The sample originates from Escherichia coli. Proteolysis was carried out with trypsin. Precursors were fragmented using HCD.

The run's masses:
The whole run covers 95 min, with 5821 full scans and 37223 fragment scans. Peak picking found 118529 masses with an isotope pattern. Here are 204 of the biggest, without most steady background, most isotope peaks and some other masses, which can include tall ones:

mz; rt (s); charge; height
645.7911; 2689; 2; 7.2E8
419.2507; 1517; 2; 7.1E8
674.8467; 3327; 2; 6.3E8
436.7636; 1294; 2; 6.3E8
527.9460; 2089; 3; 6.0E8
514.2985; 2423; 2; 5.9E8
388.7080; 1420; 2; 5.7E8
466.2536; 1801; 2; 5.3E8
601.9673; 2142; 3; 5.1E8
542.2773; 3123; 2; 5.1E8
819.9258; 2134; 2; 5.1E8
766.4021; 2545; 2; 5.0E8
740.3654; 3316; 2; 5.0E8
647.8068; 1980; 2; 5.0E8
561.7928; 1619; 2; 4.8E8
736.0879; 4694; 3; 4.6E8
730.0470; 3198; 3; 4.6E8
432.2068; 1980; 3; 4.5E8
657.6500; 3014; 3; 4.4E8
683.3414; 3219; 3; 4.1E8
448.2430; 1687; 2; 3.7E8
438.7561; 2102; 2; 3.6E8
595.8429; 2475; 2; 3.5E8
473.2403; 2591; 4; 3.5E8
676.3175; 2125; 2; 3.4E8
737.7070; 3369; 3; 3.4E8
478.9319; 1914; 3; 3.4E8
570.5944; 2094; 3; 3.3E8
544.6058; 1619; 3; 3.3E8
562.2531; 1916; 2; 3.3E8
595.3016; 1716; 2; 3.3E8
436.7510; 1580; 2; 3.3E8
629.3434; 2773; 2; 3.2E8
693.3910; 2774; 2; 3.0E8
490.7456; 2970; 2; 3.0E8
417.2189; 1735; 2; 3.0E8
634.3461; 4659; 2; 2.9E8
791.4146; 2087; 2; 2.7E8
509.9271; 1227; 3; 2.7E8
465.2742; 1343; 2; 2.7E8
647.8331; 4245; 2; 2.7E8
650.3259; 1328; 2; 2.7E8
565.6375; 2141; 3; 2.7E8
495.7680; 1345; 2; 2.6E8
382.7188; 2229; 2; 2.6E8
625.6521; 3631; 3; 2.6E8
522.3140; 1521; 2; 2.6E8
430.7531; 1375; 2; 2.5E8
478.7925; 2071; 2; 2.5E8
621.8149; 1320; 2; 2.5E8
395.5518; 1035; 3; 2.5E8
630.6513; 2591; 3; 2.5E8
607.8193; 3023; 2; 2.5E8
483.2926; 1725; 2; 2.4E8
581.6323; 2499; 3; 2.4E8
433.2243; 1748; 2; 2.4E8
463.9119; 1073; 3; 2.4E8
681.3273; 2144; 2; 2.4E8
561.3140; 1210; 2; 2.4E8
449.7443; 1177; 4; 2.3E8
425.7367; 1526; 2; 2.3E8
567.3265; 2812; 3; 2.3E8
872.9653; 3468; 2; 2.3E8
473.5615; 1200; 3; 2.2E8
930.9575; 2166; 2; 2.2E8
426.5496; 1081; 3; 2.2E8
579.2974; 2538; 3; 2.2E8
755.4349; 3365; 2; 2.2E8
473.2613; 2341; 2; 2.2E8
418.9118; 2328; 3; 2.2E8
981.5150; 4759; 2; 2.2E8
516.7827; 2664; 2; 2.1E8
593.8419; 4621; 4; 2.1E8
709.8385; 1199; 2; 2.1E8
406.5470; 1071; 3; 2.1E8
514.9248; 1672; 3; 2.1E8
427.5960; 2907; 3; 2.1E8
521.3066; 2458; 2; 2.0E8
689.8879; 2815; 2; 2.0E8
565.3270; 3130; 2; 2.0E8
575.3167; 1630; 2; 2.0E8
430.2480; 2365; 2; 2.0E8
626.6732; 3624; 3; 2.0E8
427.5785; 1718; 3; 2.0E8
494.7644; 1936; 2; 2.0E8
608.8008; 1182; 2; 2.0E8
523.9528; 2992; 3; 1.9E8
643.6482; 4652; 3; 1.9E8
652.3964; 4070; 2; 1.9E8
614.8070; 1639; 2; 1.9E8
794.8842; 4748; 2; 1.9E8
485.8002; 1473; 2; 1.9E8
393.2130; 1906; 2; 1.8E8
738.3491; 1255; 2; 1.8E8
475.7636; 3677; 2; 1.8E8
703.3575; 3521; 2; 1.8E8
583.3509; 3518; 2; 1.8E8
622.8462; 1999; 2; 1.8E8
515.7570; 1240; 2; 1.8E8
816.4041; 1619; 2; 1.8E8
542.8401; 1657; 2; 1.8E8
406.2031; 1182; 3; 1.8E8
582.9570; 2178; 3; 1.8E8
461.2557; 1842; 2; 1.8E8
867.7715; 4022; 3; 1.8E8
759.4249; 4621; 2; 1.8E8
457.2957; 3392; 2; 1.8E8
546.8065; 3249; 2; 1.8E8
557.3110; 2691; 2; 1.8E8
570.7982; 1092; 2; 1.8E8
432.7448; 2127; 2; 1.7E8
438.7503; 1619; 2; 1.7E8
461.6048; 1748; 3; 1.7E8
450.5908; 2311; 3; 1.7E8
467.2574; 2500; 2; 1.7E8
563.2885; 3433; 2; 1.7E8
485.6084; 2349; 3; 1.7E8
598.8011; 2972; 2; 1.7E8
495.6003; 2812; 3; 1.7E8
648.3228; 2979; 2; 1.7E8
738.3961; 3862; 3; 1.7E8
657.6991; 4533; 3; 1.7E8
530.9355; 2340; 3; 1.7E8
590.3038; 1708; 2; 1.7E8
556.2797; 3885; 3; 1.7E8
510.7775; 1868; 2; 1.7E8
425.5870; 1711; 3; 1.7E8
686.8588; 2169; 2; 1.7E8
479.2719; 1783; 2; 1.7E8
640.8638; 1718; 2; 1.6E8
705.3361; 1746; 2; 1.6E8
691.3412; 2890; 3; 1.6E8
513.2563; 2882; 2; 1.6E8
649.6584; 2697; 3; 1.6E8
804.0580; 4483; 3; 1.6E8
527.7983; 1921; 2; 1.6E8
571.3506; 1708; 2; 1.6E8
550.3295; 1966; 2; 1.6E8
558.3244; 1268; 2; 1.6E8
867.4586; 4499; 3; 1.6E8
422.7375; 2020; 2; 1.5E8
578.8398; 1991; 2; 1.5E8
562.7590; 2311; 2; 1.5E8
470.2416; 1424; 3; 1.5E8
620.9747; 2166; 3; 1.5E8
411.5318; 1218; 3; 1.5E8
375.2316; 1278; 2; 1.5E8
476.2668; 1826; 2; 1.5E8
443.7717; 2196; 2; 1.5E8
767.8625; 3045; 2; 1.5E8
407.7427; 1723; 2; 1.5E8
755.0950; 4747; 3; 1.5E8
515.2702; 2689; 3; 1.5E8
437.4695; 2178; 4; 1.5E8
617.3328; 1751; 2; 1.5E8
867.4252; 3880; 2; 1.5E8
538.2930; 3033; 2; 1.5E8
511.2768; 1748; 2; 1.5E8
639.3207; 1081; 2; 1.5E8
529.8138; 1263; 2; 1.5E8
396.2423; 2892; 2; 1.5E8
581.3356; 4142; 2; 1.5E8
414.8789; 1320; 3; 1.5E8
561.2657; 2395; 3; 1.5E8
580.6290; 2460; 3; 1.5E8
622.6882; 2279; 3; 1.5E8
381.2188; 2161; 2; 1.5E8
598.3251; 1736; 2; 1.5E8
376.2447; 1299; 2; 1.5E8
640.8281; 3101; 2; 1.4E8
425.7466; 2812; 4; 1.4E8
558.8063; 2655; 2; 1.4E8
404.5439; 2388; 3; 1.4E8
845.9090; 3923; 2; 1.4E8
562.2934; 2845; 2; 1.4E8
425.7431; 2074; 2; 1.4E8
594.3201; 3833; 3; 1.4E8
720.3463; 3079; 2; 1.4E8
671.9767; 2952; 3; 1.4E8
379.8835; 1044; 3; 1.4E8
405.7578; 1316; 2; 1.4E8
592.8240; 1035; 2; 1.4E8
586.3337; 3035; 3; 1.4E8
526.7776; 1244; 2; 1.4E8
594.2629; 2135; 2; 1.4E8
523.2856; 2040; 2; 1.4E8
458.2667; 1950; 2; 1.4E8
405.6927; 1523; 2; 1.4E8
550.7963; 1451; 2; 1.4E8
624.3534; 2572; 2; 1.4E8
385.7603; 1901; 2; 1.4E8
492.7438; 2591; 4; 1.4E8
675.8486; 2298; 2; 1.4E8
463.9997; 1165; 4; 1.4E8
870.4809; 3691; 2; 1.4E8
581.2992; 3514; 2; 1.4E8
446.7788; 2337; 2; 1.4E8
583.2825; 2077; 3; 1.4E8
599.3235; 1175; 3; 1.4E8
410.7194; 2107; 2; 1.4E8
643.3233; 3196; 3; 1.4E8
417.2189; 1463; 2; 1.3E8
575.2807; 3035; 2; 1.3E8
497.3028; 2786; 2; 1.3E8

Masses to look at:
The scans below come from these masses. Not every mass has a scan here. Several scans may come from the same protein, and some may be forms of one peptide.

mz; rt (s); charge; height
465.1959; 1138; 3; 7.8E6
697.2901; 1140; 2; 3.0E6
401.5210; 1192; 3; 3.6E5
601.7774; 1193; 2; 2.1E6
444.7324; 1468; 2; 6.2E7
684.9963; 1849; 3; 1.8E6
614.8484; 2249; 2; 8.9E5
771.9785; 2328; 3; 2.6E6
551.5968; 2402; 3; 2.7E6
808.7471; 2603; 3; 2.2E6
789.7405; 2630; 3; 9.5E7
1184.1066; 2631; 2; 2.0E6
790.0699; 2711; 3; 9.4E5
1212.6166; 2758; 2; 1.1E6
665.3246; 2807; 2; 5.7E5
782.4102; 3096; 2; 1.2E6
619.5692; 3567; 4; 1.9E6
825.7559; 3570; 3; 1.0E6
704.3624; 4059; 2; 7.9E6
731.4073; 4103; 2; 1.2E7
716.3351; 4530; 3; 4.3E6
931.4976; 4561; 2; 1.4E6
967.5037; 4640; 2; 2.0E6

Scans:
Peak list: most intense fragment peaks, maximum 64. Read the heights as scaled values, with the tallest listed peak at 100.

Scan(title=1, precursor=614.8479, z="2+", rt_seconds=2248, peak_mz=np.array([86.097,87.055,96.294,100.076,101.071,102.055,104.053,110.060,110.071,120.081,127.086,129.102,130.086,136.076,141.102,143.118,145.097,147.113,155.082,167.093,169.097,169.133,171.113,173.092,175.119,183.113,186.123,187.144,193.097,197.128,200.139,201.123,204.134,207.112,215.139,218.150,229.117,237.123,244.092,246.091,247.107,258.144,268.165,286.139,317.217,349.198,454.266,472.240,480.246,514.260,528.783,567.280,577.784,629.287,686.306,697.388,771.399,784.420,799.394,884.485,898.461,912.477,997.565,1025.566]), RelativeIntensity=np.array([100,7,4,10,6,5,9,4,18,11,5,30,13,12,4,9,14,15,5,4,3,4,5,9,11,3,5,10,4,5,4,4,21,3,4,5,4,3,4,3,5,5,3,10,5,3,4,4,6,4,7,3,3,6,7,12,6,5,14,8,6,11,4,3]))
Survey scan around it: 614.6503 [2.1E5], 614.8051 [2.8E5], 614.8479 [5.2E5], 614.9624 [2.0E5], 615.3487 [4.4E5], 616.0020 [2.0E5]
Proposed sequence: RLEDDGILIGK
How sure: 99%
Source protein: DNA-binding transcriptional activator DecR (decR, P0ACJ7)
Interpreted peaks:
immonium L/I 86.097
y1-H2O 129.102
y2 204.134
y1 147.113
b7 799.394
y1-NH3 130.086
b8 912.477
int. DGI 286.139
a8 884.485
b6 686.306
a7 771.399
b5 629.287
y3 317.217
y2-H2O 186.123
immonium E 102.055
b4 514.260
a9 997.565
b9 1025.566

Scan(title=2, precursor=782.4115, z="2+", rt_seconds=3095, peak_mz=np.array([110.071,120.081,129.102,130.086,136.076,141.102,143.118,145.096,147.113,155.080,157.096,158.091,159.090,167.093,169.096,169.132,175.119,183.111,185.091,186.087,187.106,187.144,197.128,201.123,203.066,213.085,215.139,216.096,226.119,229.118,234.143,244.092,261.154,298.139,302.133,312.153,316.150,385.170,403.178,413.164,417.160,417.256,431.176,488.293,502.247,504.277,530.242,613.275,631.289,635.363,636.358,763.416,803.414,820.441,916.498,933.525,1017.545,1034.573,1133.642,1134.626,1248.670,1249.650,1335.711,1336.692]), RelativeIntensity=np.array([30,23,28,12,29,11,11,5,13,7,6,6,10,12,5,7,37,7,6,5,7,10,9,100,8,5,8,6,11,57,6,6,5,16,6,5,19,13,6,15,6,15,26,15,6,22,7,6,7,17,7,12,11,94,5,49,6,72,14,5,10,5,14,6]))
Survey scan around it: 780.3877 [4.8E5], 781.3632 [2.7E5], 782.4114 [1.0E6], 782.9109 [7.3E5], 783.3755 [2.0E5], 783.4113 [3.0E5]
Proposed sequence: DLSDVTLGQFAGK(+57.02)R
How sure: 75%
Source protein: Thiol peroxidase (tpx, P0A864), if the peptide is right
Interpreted peaks:
a2 201.123
y7 820.441
y9 1034.573
b2 229.118
y8 933.525
y1 175.119
b4 431.176
immonium F 120.081
b3 316.150
y5 635.363
b3-H2O 298.139
b4-H2O 413.164
y4 488.293
y3 417.256
y12 1335.711
y10 1133.642
y6 763.416
y7-NH3 803.414
y11 1248.670
int. TL-CO 187.144
int. TL-H2O 197.128
int. TL 215.139
int. SD 203.066
b6 631.289
b5 530.242
b6-H2O 613.275
y1-NH3 158.091
int. SDV 302.133
a5 502.247
y9-NH3 1017.545
int. GQ 186.087
y8-NH3 916.498

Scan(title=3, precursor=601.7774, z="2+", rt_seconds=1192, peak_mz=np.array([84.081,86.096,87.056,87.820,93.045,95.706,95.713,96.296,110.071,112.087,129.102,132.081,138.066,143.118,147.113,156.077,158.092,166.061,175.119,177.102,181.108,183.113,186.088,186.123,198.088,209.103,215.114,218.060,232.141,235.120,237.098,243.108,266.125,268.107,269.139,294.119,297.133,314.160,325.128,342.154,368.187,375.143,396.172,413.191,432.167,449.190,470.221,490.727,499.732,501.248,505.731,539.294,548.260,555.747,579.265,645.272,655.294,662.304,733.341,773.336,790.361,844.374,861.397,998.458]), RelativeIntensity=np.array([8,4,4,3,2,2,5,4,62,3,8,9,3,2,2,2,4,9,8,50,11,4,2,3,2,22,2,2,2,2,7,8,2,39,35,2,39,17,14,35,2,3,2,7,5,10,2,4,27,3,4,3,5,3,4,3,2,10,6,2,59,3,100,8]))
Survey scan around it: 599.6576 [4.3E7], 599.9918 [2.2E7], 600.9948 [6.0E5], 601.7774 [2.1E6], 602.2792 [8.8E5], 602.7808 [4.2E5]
Proposed sequence: (+57.02)-FHAGANVGC(+57.02)GR
How sure: 85%
Source protein: Large ribosomal subunit protein bL27 (rpmA, P0A7M0)
Interpreted peaks:
y9 861.397
immonium H 110.071
y8 790.361
a1 177.102
b2 342.154
y10++ 499.732
int. HA 209.103
a2 314.160
int. HA-CO 181.108
y4 449.190
y6 662.304
int. GAN 243.108
y10 998.458
y1 175.119
b3 413.191
y7 733.341
y5 548.260
y4-NH3 432.167
y1-NH3 158.092
immonium N 87.056
y3-NH3 375.143
y9-NH3 844.374
y6-NH3 645.272
immonium R-NH3 112.087
int. AN 186.088
y2 232.141
int. HAG 266.125
b6 655.294
int. GC(+57.02) 218.060
y8-NH3 773.336
y2-NH3 215.114

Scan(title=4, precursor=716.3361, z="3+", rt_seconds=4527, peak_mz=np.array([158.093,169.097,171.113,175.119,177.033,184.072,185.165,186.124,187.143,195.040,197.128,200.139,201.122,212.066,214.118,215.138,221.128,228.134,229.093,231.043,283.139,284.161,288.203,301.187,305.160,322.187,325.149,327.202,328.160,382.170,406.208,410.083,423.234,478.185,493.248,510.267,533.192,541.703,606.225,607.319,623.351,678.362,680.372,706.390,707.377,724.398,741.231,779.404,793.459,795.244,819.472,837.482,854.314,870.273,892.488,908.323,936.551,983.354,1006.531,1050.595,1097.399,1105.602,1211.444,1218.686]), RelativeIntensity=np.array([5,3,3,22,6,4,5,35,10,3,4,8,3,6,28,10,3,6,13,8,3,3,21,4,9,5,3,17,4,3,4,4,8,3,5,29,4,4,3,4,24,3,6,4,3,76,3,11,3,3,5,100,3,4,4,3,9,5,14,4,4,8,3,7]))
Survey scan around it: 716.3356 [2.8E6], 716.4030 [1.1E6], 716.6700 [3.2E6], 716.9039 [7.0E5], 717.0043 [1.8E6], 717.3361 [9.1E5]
Proposed sequence: FC(+305.07)GAEGLNNVITLSTFR
How sure: 85%
Source protein: Thiol peroxidase (tpx, P0A864)
Interpreted peaks:
y7 837.482
y6 724.398
int. NV-CO 186.124
y4 510.267
int. NV 214.118
y5 623.351
y1 175.119
int. NVI 327.202
int. NN 229.093
int. IT 215.138
int. IT-CO 187.143
y2-NH3 305.160
y8 936.551
int. LN-CO 200.139
y3 423.234
int. LN 228.134
y1-NH3 158.093
b7 983.354
y7-H2O 819.472
y2 322.187
int. IT-H2O 197.128
y9 1050.595
int. NNV 328.160
y3-NH3 406.208
b8 1097.399
b6 870.273
y6-H2O 706.390
b5-H2O 795.244
y6-NH3 707.377
int. GL 171.113
b9 1211.444
int. LS 201.122

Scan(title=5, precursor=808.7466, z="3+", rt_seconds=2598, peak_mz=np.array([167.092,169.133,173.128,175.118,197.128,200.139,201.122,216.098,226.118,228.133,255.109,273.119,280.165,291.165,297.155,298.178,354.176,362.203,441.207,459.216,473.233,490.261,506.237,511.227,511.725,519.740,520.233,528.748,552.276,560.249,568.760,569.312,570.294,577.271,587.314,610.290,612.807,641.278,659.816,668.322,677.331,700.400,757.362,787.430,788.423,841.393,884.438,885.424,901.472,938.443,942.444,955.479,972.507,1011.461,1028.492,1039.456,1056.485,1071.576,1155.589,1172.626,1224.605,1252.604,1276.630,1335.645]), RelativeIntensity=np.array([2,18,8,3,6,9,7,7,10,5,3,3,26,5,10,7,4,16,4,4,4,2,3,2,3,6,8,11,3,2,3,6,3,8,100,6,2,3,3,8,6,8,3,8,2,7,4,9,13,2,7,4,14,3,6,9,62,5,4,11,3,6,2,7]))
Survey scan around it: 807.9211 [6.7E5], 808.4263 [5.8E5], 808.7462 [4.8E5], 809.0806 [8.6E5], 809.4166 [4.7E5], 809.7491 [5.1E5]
Proposed sequence: (+57.02)-SQTVHFQGNPVTVANSIPQAGSK
How sure: 65%
Source protein: Thiol peroxidase (tpx, P0A864), if the peptide is right
Interpreted peaks:
y6 587.314
b9 1056.485
int. PVT-H2O 280.165
int. PV-CO 169.133
y4 362.203
y10 972.507
y9 901.472
y12 1172.626
b9++ 528.748
int. PQ 226.118
int. PQA 297.155
b7 885.424
b9-NH3 1039.456
b10++ 577.271
y8 787.430
b9-NH3++ 520.233
y7 700.400
b12-H2O++ 668.322
int. TV-CO 173.128
int. PVT 298.178
int. TV 201.122
int. AGS 216.098
b8 942.444
b12-H2O 1335.645
a9 1028.492
b12++ 677.331
b11 1252.604
int. PV 197.128
b9-H2O++ 519.740
b5 610.290
y3 291.165
y11 1071.576
b4 473.233
int. PQAG 354.176
y10-NH3 955.479
int. PQAGS 441.207
y9-NH3 884.438
y12-NH3 1155.589
b2-H2O 255.109
b10-NH3++ 568.760
a11 1224.605
b6 757.362
b2 273.119
y5 490.261

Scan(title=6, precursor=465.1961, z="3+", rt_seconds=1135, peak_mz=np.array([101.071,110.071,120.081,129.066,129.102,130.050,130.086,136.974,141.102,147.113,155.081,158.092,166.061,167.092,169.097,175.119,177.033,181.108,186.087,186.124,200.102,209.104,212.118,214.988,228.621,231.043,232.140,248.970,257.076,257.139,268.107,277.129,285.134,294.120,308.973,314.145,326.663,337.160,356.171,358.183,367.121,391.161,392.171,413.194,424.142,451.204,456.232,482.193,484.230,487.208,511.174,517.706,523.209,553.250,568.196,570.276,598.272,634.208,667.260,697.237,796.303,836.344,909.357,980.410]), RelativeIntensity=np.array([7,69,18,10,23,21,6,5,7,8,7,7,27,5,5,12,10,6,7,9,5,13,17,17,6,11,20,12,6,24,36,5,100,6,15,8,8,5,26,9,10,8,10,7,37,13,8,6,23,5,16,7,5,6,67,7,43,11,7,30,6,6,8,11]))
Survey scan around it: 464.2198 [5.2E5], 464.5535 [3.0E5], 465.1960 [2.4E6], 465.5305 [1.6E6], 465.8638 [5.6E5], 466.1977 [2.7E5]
Proposed sequence: FHAGANVGC(+305.07)GR
How sure: 85%
Source protein: Large ribosomal subunit protein bL27 (rpmA, P0A7M0)
Interpreted peaks:
b2 285.134
immonium H 110.071
b6 598.272
y4 697.237
b3 356.171
a2 257.139
b5 484.230
y2 232.140
immonium F 120.081
y1 175.119
a5 456.232
int. AGAN 314.145
b4 413.194
y1-NH3 158.092
a6 570.276
y5 796.303
int. HAGA 337.160
int. AGA 200.102

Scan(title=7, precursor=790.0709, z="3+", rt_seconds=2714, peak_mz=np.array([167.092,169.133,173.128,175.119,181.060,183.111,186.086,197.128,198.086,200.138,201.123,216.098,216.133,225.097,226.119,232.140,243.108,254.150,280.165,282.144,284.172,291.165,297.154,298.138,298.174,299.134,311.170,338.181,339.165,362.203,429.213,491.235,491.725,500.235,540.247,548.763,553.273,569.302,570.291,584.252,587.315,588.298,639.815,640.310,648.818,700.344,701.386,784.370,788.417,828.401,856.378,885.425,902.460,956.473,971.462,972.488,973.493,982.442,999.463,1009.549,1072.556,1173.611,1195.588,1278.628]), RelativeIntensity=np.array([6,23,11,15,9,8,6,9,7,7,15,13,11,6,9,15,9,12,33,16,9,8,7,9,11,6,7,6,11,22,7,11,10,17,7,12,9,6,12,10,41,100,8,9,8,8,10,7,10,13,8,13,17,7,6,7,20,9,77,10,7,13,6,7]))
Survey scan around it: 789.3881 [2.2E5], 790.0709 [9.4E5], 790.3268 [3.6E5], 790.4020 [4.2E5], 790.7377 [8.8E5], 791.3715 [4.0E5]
Proposed sequence: SQTVHFQGNPVTVANSIPQ(+0.98)AGSK
How sure: 90%
Source protein: Thiol peroxidase (tpx, P0A864)
Interpreted peaks:
y6 588.298
b9 999.463
y12++ 587.315
int. PVT-H2O 280.165
int. PV-CO 169.133
y4 362.203
y10 973.493
y9 902.460
b9++ 500.235
int. TV 201.123
y12 1173.611
b7 828.401
b2 216.098
b8 885.425
b10++ 548.763
y6-H2O 570.291
y2-H2O 216.133
b9-H2O++ 491.235
int. PVT 298.174
int. TV-CO 173.128
y8 788.417
y7 701.386
b9-NH3++ 491.725
int. PQ(+0.98)A 298.138
b9-NH3 982.442
b12-NH3++ 640.310
b5 553.273
int. PV 197.128
int. TV-H2O 183.111
b12-H2O++ 639.815
b6 700.344
b12++ 648.818
y3 291.165
y11 1072.556
b2-H2O 198.086
int. NPV 311.170
b12-H2O 1278.628
y10-NH3 956.473
b10-NH3++ 540.247
int. TVH 338.181
b11 1195.588
int. QG 186.086
b3-H2O 299.134

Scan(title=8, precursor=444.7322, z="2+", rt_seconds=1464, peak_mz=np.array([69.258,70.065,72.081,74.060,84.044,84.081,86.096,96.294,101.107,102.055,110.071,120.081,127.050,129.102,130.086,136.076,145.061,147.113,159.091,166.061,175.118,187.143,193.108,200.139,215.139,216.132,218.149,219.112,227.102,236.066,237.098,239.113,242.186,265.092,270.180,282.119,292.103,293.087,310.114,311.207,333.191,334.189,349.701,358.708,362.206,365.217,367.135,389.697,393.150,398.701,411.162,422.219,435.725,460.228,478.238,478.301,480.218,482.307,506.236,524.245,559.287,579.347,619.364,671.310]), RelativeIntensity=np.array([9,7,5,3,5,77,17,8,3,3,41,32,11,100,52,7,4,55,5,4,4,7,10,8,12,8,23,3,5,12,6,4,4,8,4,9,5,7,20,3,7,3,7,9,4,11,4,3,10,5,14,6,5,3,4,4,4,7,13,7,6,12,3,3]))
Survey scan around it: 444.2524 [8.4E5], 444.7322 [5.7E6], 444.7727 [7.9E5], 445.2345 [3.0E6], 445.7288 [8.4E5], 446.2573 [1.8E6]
Proposed sequence: (+57.02)-DHTLFAK
How sure: 75%
Also possible: DH(+57.02)TLFAK (confidence 5%)
Source protein: Large ribosomal subunit protein bL27 (rpmA, P0A7M0)
Interpreted peaks, taking the likeliest candidate:
y1-H2O 129.102
immonium K-NH3 84.081
y1 147.113
y1-NH3 130.086
immonium H 110.071
immonium F 120.081
y2 218.149
b2 310.114
immonium L/I 86.096
b3 411.162
b4-H2O 506.236
y5 579.347
int. TL 215.139
y3 365.217
b3-H2O 393.150
a2 282.119
y6++ 358.708
y2-H2O 200.139
b4 524.245
y6-H2O++ 349.701
int. TL-CO 187.143
precursor-H2O++ 435.725
b2-H2O 292.103
y4 478.301
a1 145.061
int. HT 239.113
int. TLF 362.206
b5 671.310
immonium K 101.107
int. FA 219.112
immonium T 74.060

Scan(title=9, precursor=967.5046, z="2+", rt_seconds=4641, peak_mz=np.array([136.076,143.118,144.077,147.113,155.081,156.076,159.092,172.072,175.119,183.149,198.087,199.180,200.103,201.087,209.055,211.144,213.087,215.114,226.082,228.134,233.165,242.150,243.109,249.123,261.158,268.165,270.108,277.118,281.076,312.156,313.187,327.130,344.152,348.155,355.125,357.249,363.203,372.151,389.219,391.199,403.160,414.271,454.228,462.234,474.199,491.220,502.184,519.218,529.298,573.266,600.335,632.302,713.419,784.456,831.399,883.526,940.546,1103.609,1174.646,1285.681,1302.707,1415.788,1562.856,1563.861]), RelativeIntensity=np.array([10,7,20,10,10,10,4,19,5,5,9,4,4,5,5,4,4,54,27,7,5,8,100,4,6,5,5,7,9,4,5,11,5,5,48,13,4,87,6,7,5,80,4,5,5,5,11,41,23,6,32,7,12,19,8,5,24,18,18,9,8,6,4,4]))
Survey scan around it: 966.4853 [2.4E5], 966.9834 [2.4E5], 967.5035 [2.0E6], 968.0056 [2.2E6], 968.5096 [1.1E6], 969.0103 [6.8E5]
Proposed sequence: (+57.02)-NAEFLQAYGVAIADGPLK
How sure: 90%
Source protein: Thiol peroxidase (tpx, P0A864)
Interpreted peaks:
b2 243.109
b3 372.151
y4 414.271
a2 215.114
b3-NH3 355.125
b4 519.218
y6 600.335
b2-NH3 226.082
y10 940.546
y5 529.298
a1 144.077
y8 784.456
b1 172.072
y12 1174.646
y11 1103.609
y3 357.249
y7 713.419
y1 147.113
immonium Y 136.076
int. GP 155.081
y13-NH3 1285.681
y13 1302.707
b7 831.399
int. LQ 242.150
b5 632.302
int. EF 277.118
int. GVA 228.134
int. AYGV 391.199
int. FLQ 389.219
y14 1415.788
int. FL 261.158
int. AE 201.087
int. GPL 268.165
int. PL-CO 183.149
int. DGP 270.108
y9 883.526
int. AEF 348.155
int. LQA 313.187
int. FL-CO 233.165
int. EF-CO 249.123
y15 13C 1563.861
int. PL 211.144
y15 1562.856
int. QA 200.103

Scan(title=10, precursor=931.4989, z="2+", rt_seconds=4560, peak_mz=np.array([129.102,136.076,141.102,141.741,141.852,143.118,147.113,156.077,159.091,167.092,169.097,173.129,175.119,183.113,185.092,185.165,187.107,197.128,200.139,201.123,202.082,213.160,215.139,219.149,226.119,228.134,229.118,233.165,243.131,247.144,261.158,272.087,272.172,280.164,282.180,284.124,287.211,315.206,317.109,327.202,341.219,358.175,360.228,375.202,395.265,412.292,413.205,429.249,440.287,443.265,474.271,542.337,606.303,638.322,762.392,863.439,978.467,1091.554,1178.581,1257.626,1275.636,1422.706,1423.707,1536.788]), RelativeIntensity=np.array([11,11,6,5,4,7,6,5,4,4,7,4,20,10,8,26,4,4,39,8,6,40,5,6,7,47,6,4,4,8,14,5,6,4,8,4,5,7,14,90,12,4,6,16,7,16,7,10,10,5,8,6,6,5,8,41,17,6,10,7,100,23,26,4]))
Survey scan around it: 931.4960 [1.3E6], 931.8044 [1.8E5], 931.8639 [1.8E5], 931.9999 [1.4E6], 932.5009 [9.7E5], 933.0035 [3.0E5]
Proposed sequence: VLNIFPSIDTGVCAASVR
How sure: 99%
Source protein: Thiol peroxidase (tpx, P0A864)
Interpreted peaks:
y13 1275.636
b3 327.202
int. LN 228.134
y9 863.439
b2 213.160
int. LN-CO 200.139
y14 13C 1423.707
a2 185.165
y14 1422.706
y1 175.119
y10 978.467
a4 412.292
int. NIF 375.202
int. IF 261.158
int. LNI 341.219
b4 440.287
int. SI-H2O 183.113
y12 1178.581
int. SI 201.123
y8 762.392
int. PS 185.092
int. SV-H2O 169.097
int. PSID 413.205
y13-H2O 1257.626
y11 1091.554
y6 606.303
int. ID 229.118
y13++ 638.322
int. SI-CO 173.129
int. IF-CO 233.165
int. SV 187.107

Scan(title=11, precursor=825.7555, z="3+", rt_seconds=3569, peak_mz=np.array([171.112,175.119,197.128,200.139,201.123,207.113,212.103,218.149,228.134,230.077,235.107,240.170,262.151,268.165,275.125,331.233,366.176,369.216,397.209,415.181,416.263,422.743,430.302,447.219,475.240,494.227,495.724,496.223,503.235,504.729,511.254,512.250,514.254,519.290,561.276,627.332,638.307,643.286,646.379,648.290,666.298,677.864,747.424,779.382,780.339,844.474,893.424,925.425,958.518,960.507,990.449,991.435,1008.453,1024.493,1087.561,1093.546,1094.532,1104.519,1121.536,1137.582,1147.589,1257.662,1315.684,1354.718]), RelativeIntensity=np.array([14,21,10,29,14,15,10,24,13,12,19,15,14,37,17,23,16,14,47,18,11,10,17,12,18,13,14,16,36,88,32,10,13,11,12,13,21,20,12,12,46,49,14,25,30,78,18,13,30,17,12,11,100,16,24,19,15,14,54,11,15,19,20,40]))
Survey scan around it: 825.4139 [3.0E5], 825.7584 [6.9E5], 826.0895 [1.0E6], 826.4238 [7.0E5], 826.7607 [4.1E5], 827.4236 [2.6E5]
Proposed sequence: LDHHYLNDIPGLENPTSEVLAK
How sure: 99%
Source protein: 6-carboxy-5,6,7,8-tetrahydropterin synthase (queD, P65871)
Interpreted peaks:
b8 1008.453
b8++ 504.729
y8 844.474
b9 1121.536
y13++ 677.864
int. PGLE 397.209
b5 666.298
y13 1354.718
int. IPG 268.165
b4 503.235
int. PGLEN 511.254
y9 958.518
y2-H2O 200.139
b6 779.382
y10 1087.561
y2 218.149
y3 331.233
b11++ 638.307
a9 1093.546
y12 1257.662
b7 893.424
a4 475.240
int. PTSE 415.181
int. HH 275.125
y4 430.302
b8-H2O++ 13C 496.223
b3 366.176
a2 201.123
b8-H2O++ 495.724
y7 747.424
int. GL 171.112
b9-NH3 1104.519
int. PTSEVL 627.332
int. LN 228.134
b7++ 447.219
int. ND 230.077
b5-H2O 648.290
b8-H2O 990.449
y6 646.379
b9++ 561.276
y8++ 422.743
int. NP 212.103

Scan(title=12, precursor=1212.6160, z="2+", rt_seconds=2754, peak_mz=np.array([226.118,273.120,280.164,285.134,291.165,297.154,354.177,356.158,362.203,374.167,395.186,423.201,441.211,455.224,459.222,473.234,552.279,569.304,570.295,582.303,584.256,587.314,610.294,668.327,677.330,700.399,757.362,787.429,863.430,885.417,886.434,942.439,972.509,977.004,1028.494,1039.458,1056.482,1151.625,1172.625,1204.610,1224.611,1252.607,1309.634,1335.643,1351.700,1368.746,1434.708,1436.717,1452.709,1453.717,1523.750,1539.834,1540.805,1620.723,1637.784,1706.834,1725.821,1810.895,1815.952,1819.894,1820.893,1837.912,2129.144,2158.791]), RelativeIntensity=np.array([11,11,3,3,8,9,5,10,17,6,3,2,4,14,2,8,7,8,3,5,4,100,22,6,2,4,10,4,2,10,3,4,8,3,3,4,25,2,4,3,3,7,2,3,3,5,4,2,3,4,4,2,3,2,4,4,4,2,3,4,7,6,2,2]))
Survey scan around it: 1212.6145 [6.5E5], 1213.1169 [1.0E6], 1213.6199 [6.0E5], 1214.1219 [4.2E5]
Proposed sequence: (+57.02)-SQTVHFQGNPVTVANSIPQAGSK
How sure: 65%
Source protein: Thiol peroxidase (tpx, P0A864), if the peptide is right
Interpreted peaks:
y6 587.314
b9 1056.482
b5 610.294
y4 362.203
b4-H2O 455.224
int. PQ 226.118
b2 273.120
b6 757.362
b7 885.417
b3-H2O 356.158
int. PQA 297.154
y3 291.165
b4 473.234
y10 972.509
y6-H2O 569.304
b11 1252.607
b17-NH3 1820.893
b3 374.167
b17 1837.912
b12-H2O++ 668.327
int. PQAG 354.177
y14 1368.746
b17-H2O 1819.894
y8 787.429
y12 1172.625
b8 942.439
y7 700.399
b13 13C 1453.717
b9-NH3 1039.458
b16-H2O 1706.834
b14 1523.750
int. PQAGS 441.211
b13-H2O 1434.708
int. HF 285.134
b12-H2O 1335.643
b13 1452.709
a11 1224.611
a9 1028.494
b12++ 677.330

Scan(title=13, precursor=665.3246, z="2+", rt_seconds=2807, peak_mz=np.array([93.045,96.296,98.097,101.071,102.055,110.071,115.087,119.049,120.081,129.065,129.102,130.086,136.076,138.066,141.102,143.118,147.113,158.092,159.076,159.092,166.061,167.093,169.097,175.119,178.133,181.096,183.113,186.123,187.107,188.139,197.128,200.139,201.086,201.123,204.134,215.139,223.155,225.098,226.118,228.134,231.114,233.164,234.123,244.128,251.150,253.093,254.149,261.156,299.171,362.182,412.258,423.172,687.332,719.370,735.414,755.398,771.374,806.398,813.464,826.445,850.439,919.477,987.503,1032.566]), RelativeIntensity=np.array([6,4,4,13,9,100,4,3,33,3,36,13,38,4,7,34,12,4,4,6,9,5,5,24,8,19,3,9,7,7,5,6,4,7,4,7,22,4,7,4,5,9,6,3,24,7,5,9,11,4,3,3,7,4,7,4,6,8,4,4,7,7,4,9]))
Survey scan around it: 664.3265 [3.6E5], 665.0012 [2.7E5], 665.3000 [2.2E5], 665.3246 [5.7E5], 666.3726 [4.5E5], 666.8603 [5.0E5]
Proposed sequence: no peptide assigned

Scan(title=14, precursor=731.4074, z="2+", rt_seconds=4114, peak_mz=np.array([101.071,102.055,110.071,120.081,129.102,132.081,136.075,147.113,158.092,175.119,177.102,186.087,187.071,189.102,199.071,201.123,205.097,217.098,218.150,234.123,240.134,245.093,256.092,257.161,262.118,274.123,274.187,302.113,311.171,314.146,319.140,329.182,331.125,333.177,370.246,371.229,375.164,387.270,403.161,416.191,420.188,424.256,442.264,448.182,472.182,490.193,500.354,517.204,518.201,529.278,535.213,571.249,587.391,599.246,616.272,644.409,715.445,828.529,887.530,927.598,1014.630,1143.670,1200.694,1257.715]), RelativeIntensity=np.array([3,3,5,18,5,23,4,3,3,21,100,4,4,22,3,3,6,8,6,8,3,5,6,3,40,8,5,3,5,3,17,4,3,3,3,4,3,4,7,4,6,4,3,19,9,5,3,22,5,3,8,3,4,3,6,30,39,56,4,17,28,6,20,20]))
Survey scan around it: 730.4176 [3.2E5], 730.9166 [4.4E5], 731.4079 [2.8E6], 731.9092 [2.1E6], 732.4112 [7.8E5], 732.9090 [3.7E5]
Proposed sequence: (+57.02)-FGGESVLAGSIIVR
How sure: 90%
Source protein: Large ribosomal subunit protein bL27 (rpmA, P0A7M0)
Interpreted peaks:
a1 177.102
y8 828.529
b2 262.118
y7 715.445
y6 644.409
y10 1014.630
b5-H2O 517.204
y1 175.119
y13 1257.715
y12 1200.694
b4 448.182
immonium F 120.081
y9 927.598
b3 319.140
b5 535.213
a2 234.123
y11 1143.670
b6-H2O 616.272
b1 205.097
a4 420.188
y2 274.187
y3 387.270
int. LAGS 329.182
y5 587.391
int. GE 187.071
int. SVLA 371.229
immonium E 102.055
int. SI 201.123
y1-NH3 158.092
y3-NH3 370.246
y2-NH3 257.161
int. GGES 331.125
y4 500.354

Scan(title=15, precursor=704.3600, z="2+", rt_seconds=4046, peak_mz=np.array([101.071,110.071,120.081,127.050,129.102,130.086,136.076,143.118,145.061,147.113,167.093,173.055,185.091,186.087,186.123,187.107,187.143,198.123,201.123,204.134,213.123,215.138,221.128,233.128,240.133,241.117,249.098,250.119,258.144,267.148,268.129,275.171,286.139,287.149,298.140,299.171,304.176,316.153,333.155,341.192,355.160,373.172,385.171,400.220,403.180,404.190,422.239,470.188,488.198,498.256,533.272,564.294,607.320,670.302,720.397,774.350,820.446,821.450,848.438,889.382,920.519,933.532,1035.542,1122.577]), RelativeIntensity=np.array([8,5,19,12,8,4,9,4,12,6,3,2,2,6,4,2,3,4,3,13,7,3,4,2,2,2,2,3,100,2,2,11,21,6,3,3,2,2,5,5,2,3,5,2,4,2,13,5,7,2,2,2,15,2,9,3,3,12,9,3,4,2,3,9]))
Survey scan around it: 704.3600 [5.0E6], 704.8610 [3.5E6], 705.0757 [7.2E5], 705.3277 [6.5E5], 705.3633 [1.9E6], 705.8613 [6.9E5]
Proposed sequence: (+57.02)-DLSDVTLGQFAGK
How sure: 85%
Source protein: Thiol peroxidase (tpx, P0A864)
Interpreted peaks:
a2 258.144
b2 286.139
immonium F 120.081
y6 607.320
y4 422.239
y2 204.134
a1 145.061
y8 821.450
y3 275.171
y11 1122.577
y7 720.397
y1-H2O 129.102
immonium Q 101.071
b4 488.198
int. GQ 186.087
y1 147.113
b4-H2O 470.188
int. GQF 333.155
y1-NH3 130.086
int. SDVT 403.180
y9 920.519
y2-H2O 186.123
b3 373.172
int. TL-CO 187.143
int. TL 215.138
int. LS 201.123
int. LGQ 299.171
y10 1035.542
b2-H2O 268.129
b3-H2O 355.160
b1 173.055
y5-NH3 533.272
y2-NH3 187.107
b6-H2O 670.302
int. TLGQ 400.220
int. GQFA 404.190

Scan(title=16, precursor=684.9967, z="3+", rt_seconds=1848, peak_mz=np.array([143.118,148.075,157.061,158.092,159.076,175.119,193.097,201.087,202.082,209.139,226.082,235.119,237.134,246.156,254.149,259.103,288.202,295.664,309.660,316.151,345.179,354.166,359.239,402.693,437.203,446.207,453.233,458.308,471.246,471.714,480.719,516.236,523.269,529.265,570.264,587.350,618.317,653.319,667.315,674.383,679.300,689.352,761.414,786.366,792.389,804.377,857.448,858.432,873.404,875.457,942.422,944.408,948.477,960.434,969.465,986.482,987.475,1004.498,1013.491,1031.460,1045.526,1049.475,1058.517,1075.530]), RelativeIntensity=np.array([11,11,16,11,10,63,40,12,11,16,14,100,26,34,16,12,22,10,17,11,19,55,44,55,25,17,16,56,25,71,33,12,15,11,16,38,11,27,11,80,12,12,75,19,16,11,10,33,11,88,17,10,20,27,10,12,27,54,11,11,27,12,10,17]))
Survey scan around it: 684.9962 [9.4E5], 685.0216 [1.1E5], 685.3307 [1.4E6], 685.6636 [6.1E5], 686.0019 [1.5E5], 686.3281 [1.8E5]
Proposed sequence: HPHVFADSSAENSSEVLAR
How sure: 99%
Source protein: Nucleoside triphosphate pyrophosphohydrolase (mazG, P0AEY4)
Interpreted peaks:
b2 235.119
y8 875.457
y6 674.383
y7 761.414
y1 175.119
y4 458.308
b3-H2O 354.166
b7++ 402.693
y9 1004.498
y3 359.239
y5 587.350
y2 246.156
b9-H2O++ 480.719
y8-NH3 858.432
y9-NH3 987.475
b9-H2O 960.434
int. HV 237.134
b4 471.246
b8-H2O++ 437.203
b7-H2O 786.366
b6++ 345.179
b5++ 309.660
b8++ 446.207
y10 1075.530
int. HV-CO 209.139
b4-H2O 453.233
b10 1049.475
b10-H2O++ 516.236
int. AE 201.087
b6 689.352
y9-H2O 986.482
b10-H2O 1031.460
b8-H2O 873.404
int. PHVFAD 667.315
int. NS 202.082
y1-NH3 158.092
b7 804.377
b5 618.317
int. SEV 316.151
y10-H2O++ 529.265
int. SA 159.076
y8-H2O 857.448
y10-NH3 1058.517

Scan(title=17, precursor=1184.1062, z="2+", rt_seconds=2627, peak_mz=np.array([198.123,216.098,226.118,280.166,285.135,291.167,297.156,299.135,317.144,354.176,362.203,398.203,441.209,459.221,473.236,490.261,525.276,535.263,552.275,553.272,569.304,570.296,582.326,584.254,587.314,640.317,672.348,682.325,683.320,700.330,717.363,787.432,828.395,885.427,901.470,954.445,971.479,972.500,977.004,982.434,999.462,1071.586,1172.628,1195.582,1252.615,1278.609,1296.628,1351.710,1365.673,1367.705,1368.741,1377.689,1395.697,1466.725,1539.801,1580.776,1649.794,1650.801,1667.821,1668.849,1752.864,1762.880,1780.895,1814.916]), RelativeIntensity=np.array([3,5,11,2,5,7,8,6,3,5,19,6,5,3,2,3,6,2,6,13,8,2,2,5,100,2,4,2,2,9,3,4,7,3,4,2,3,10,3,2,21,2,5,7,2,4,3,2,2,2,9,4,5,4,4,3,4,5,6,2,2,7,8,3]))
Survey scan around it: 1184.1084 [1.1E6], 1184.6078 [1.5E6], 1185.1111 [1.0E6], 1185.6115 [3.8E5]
Relative to scan 7, the neutral mass is about 0.99 Da lighter. Shared peaks include that scan's b5, b6, b7, b8, b9, b11, y3 and y4. Moved by the same mass: scan 7's y6 to 587.314, y8 to 787.432, y9 to 901.470, y10 to 972.500, y11 to 1071.586.
Proposed sequence: SQTVHFQGNPVTVANSIPQAGSK
How sure: 99%
Source protein: Thiol peroxidase (tpx, P0A864)
Interpreted peaks:
y6 587.314
b9 999.462
y4 362.203
b5 553.272
int. PQ 226.118
y10 972.500
b6 700.330
y14 1368.741
b17 1780.895
int. PQA 297.156
y6-H2O 569.304
b11 1195.582
b7 828.395
b17-H2O 1762.880
y3 291.167
b16 1667.821
b3-H2O 299.135
b4-H2O 398.203
a5 525.276
b13 1395.697
b2 216.098
int. HF 285.135
int. PQAG 354.176
y12 1172.628
b16-NH3 1650.801
int. PQAGS 441.209
b13-H2O 1377.689
a6 672.348
b16-H2O 1649.794
b12-H2O 1278.609
y9 901.470
y8 787.432
y16 1539.801
b14 1466.725
b8 885.427
y18 1814.916
b3 317.144
int. PQ-CO 198.123
y5 490.261
b15 1580.776
b12 1296.628
y14-NH3 1351.710
y6-NH3 570.296
int. PVTVAN 582.326
b12-NH3++ 640.317
a13 1367.705
b9-NH3 982.434
y5-NH3 473.236
b5-H2O 535.263
y11 1071.586
b6-H2O 682.325
b6-NH3 683.320

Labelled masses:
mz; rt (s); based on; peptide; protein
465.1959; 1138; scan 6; FHAGANVGC(+305.07)GR; rpmA
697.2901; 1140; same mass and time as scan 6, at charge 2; FHAGANVGC(+305.07)GR; rpmA
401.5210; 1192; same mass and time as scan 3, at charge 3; (+57.02)-FHAGANVGC(+57.02)GR; rpmA
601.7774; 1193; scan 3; (+57.02)-FHAGANVGC(+57.02)GR; rpmA
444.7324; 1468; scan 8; (+57.02)-DHTLFAK (site uncertain); rpmA
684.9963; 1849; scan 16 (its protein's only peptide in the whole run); HPHVFADSSAENSSEVLAR; mazG (rests on one peptide)
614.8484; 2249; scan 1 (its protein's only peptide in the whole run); RLEDDGILIGK; decR (rests on one peptide)
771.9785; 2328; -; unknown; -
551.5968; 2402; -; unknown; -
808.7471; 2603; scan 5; (+57.02)-SQTVHFQGNPVTVANSIPQAGSK (uncertain); tpx, if the peptide is right
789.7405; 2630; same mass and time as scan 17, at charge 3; SQTVHFQGNPVTVANSIPQAGSK; tpx
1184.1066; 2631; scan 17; SQTVHFQGNPVTVANSIPQAGSK; tpx
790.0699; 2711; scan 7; SQTVHFQGNPVTVANSIPQ(+0.98)AGSK; tpx
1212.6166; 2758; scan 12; (+57.02)-SQTVHFQGNPVTVANSIPQAGSK (uncertain); tpx, if the peptide is right
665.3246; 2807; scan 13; unknown; -
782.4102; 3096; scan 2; DLSDVTLGQFAGK(+57.02)R (uncertain); tpx, if the peptide is right
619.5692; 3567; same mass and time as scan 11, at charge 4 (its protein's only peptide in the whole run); LDHHYLNDIPGLENPTSEVLAK; queD (rests on one peptide)
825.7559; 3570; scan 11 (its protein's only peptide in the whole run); LDHHYLNDIPGLENPTSEVLAK; queD (rests on one peptide)
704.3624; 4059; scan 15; (+57.02)-DLSDVTLGQFAGK; tpx
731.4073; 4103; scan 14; (+57.02)-FGGESVLAGSIIVR; rpmA
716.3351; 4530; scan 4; FC(+305.07)GAEGLNNVITLSTFR; tpx
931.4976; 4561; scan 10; VLNIFPSIDTGVCAASVR; tpx
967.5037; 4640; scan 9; (+57.02)-NAEFLQAYGVAIADGPLK; tpx

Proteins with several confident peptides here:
- Scans 3, 6, 8 and 14: 3 peptides of Large ribosomal subunit protein bL27 (rpmA, P0A7M0). These scans cover residues 26-39 and 45-62 of its 85 residues.
- Scans 4, 7, 9, 10, 15 and 17: 5 peptides of Thiol peroxidase (tpx, P0A864). These scans cover residues 2-24, 34-46, 49-66 and 94-128 of its 168 residues. Scans 2, 5 and 12 may belong here too.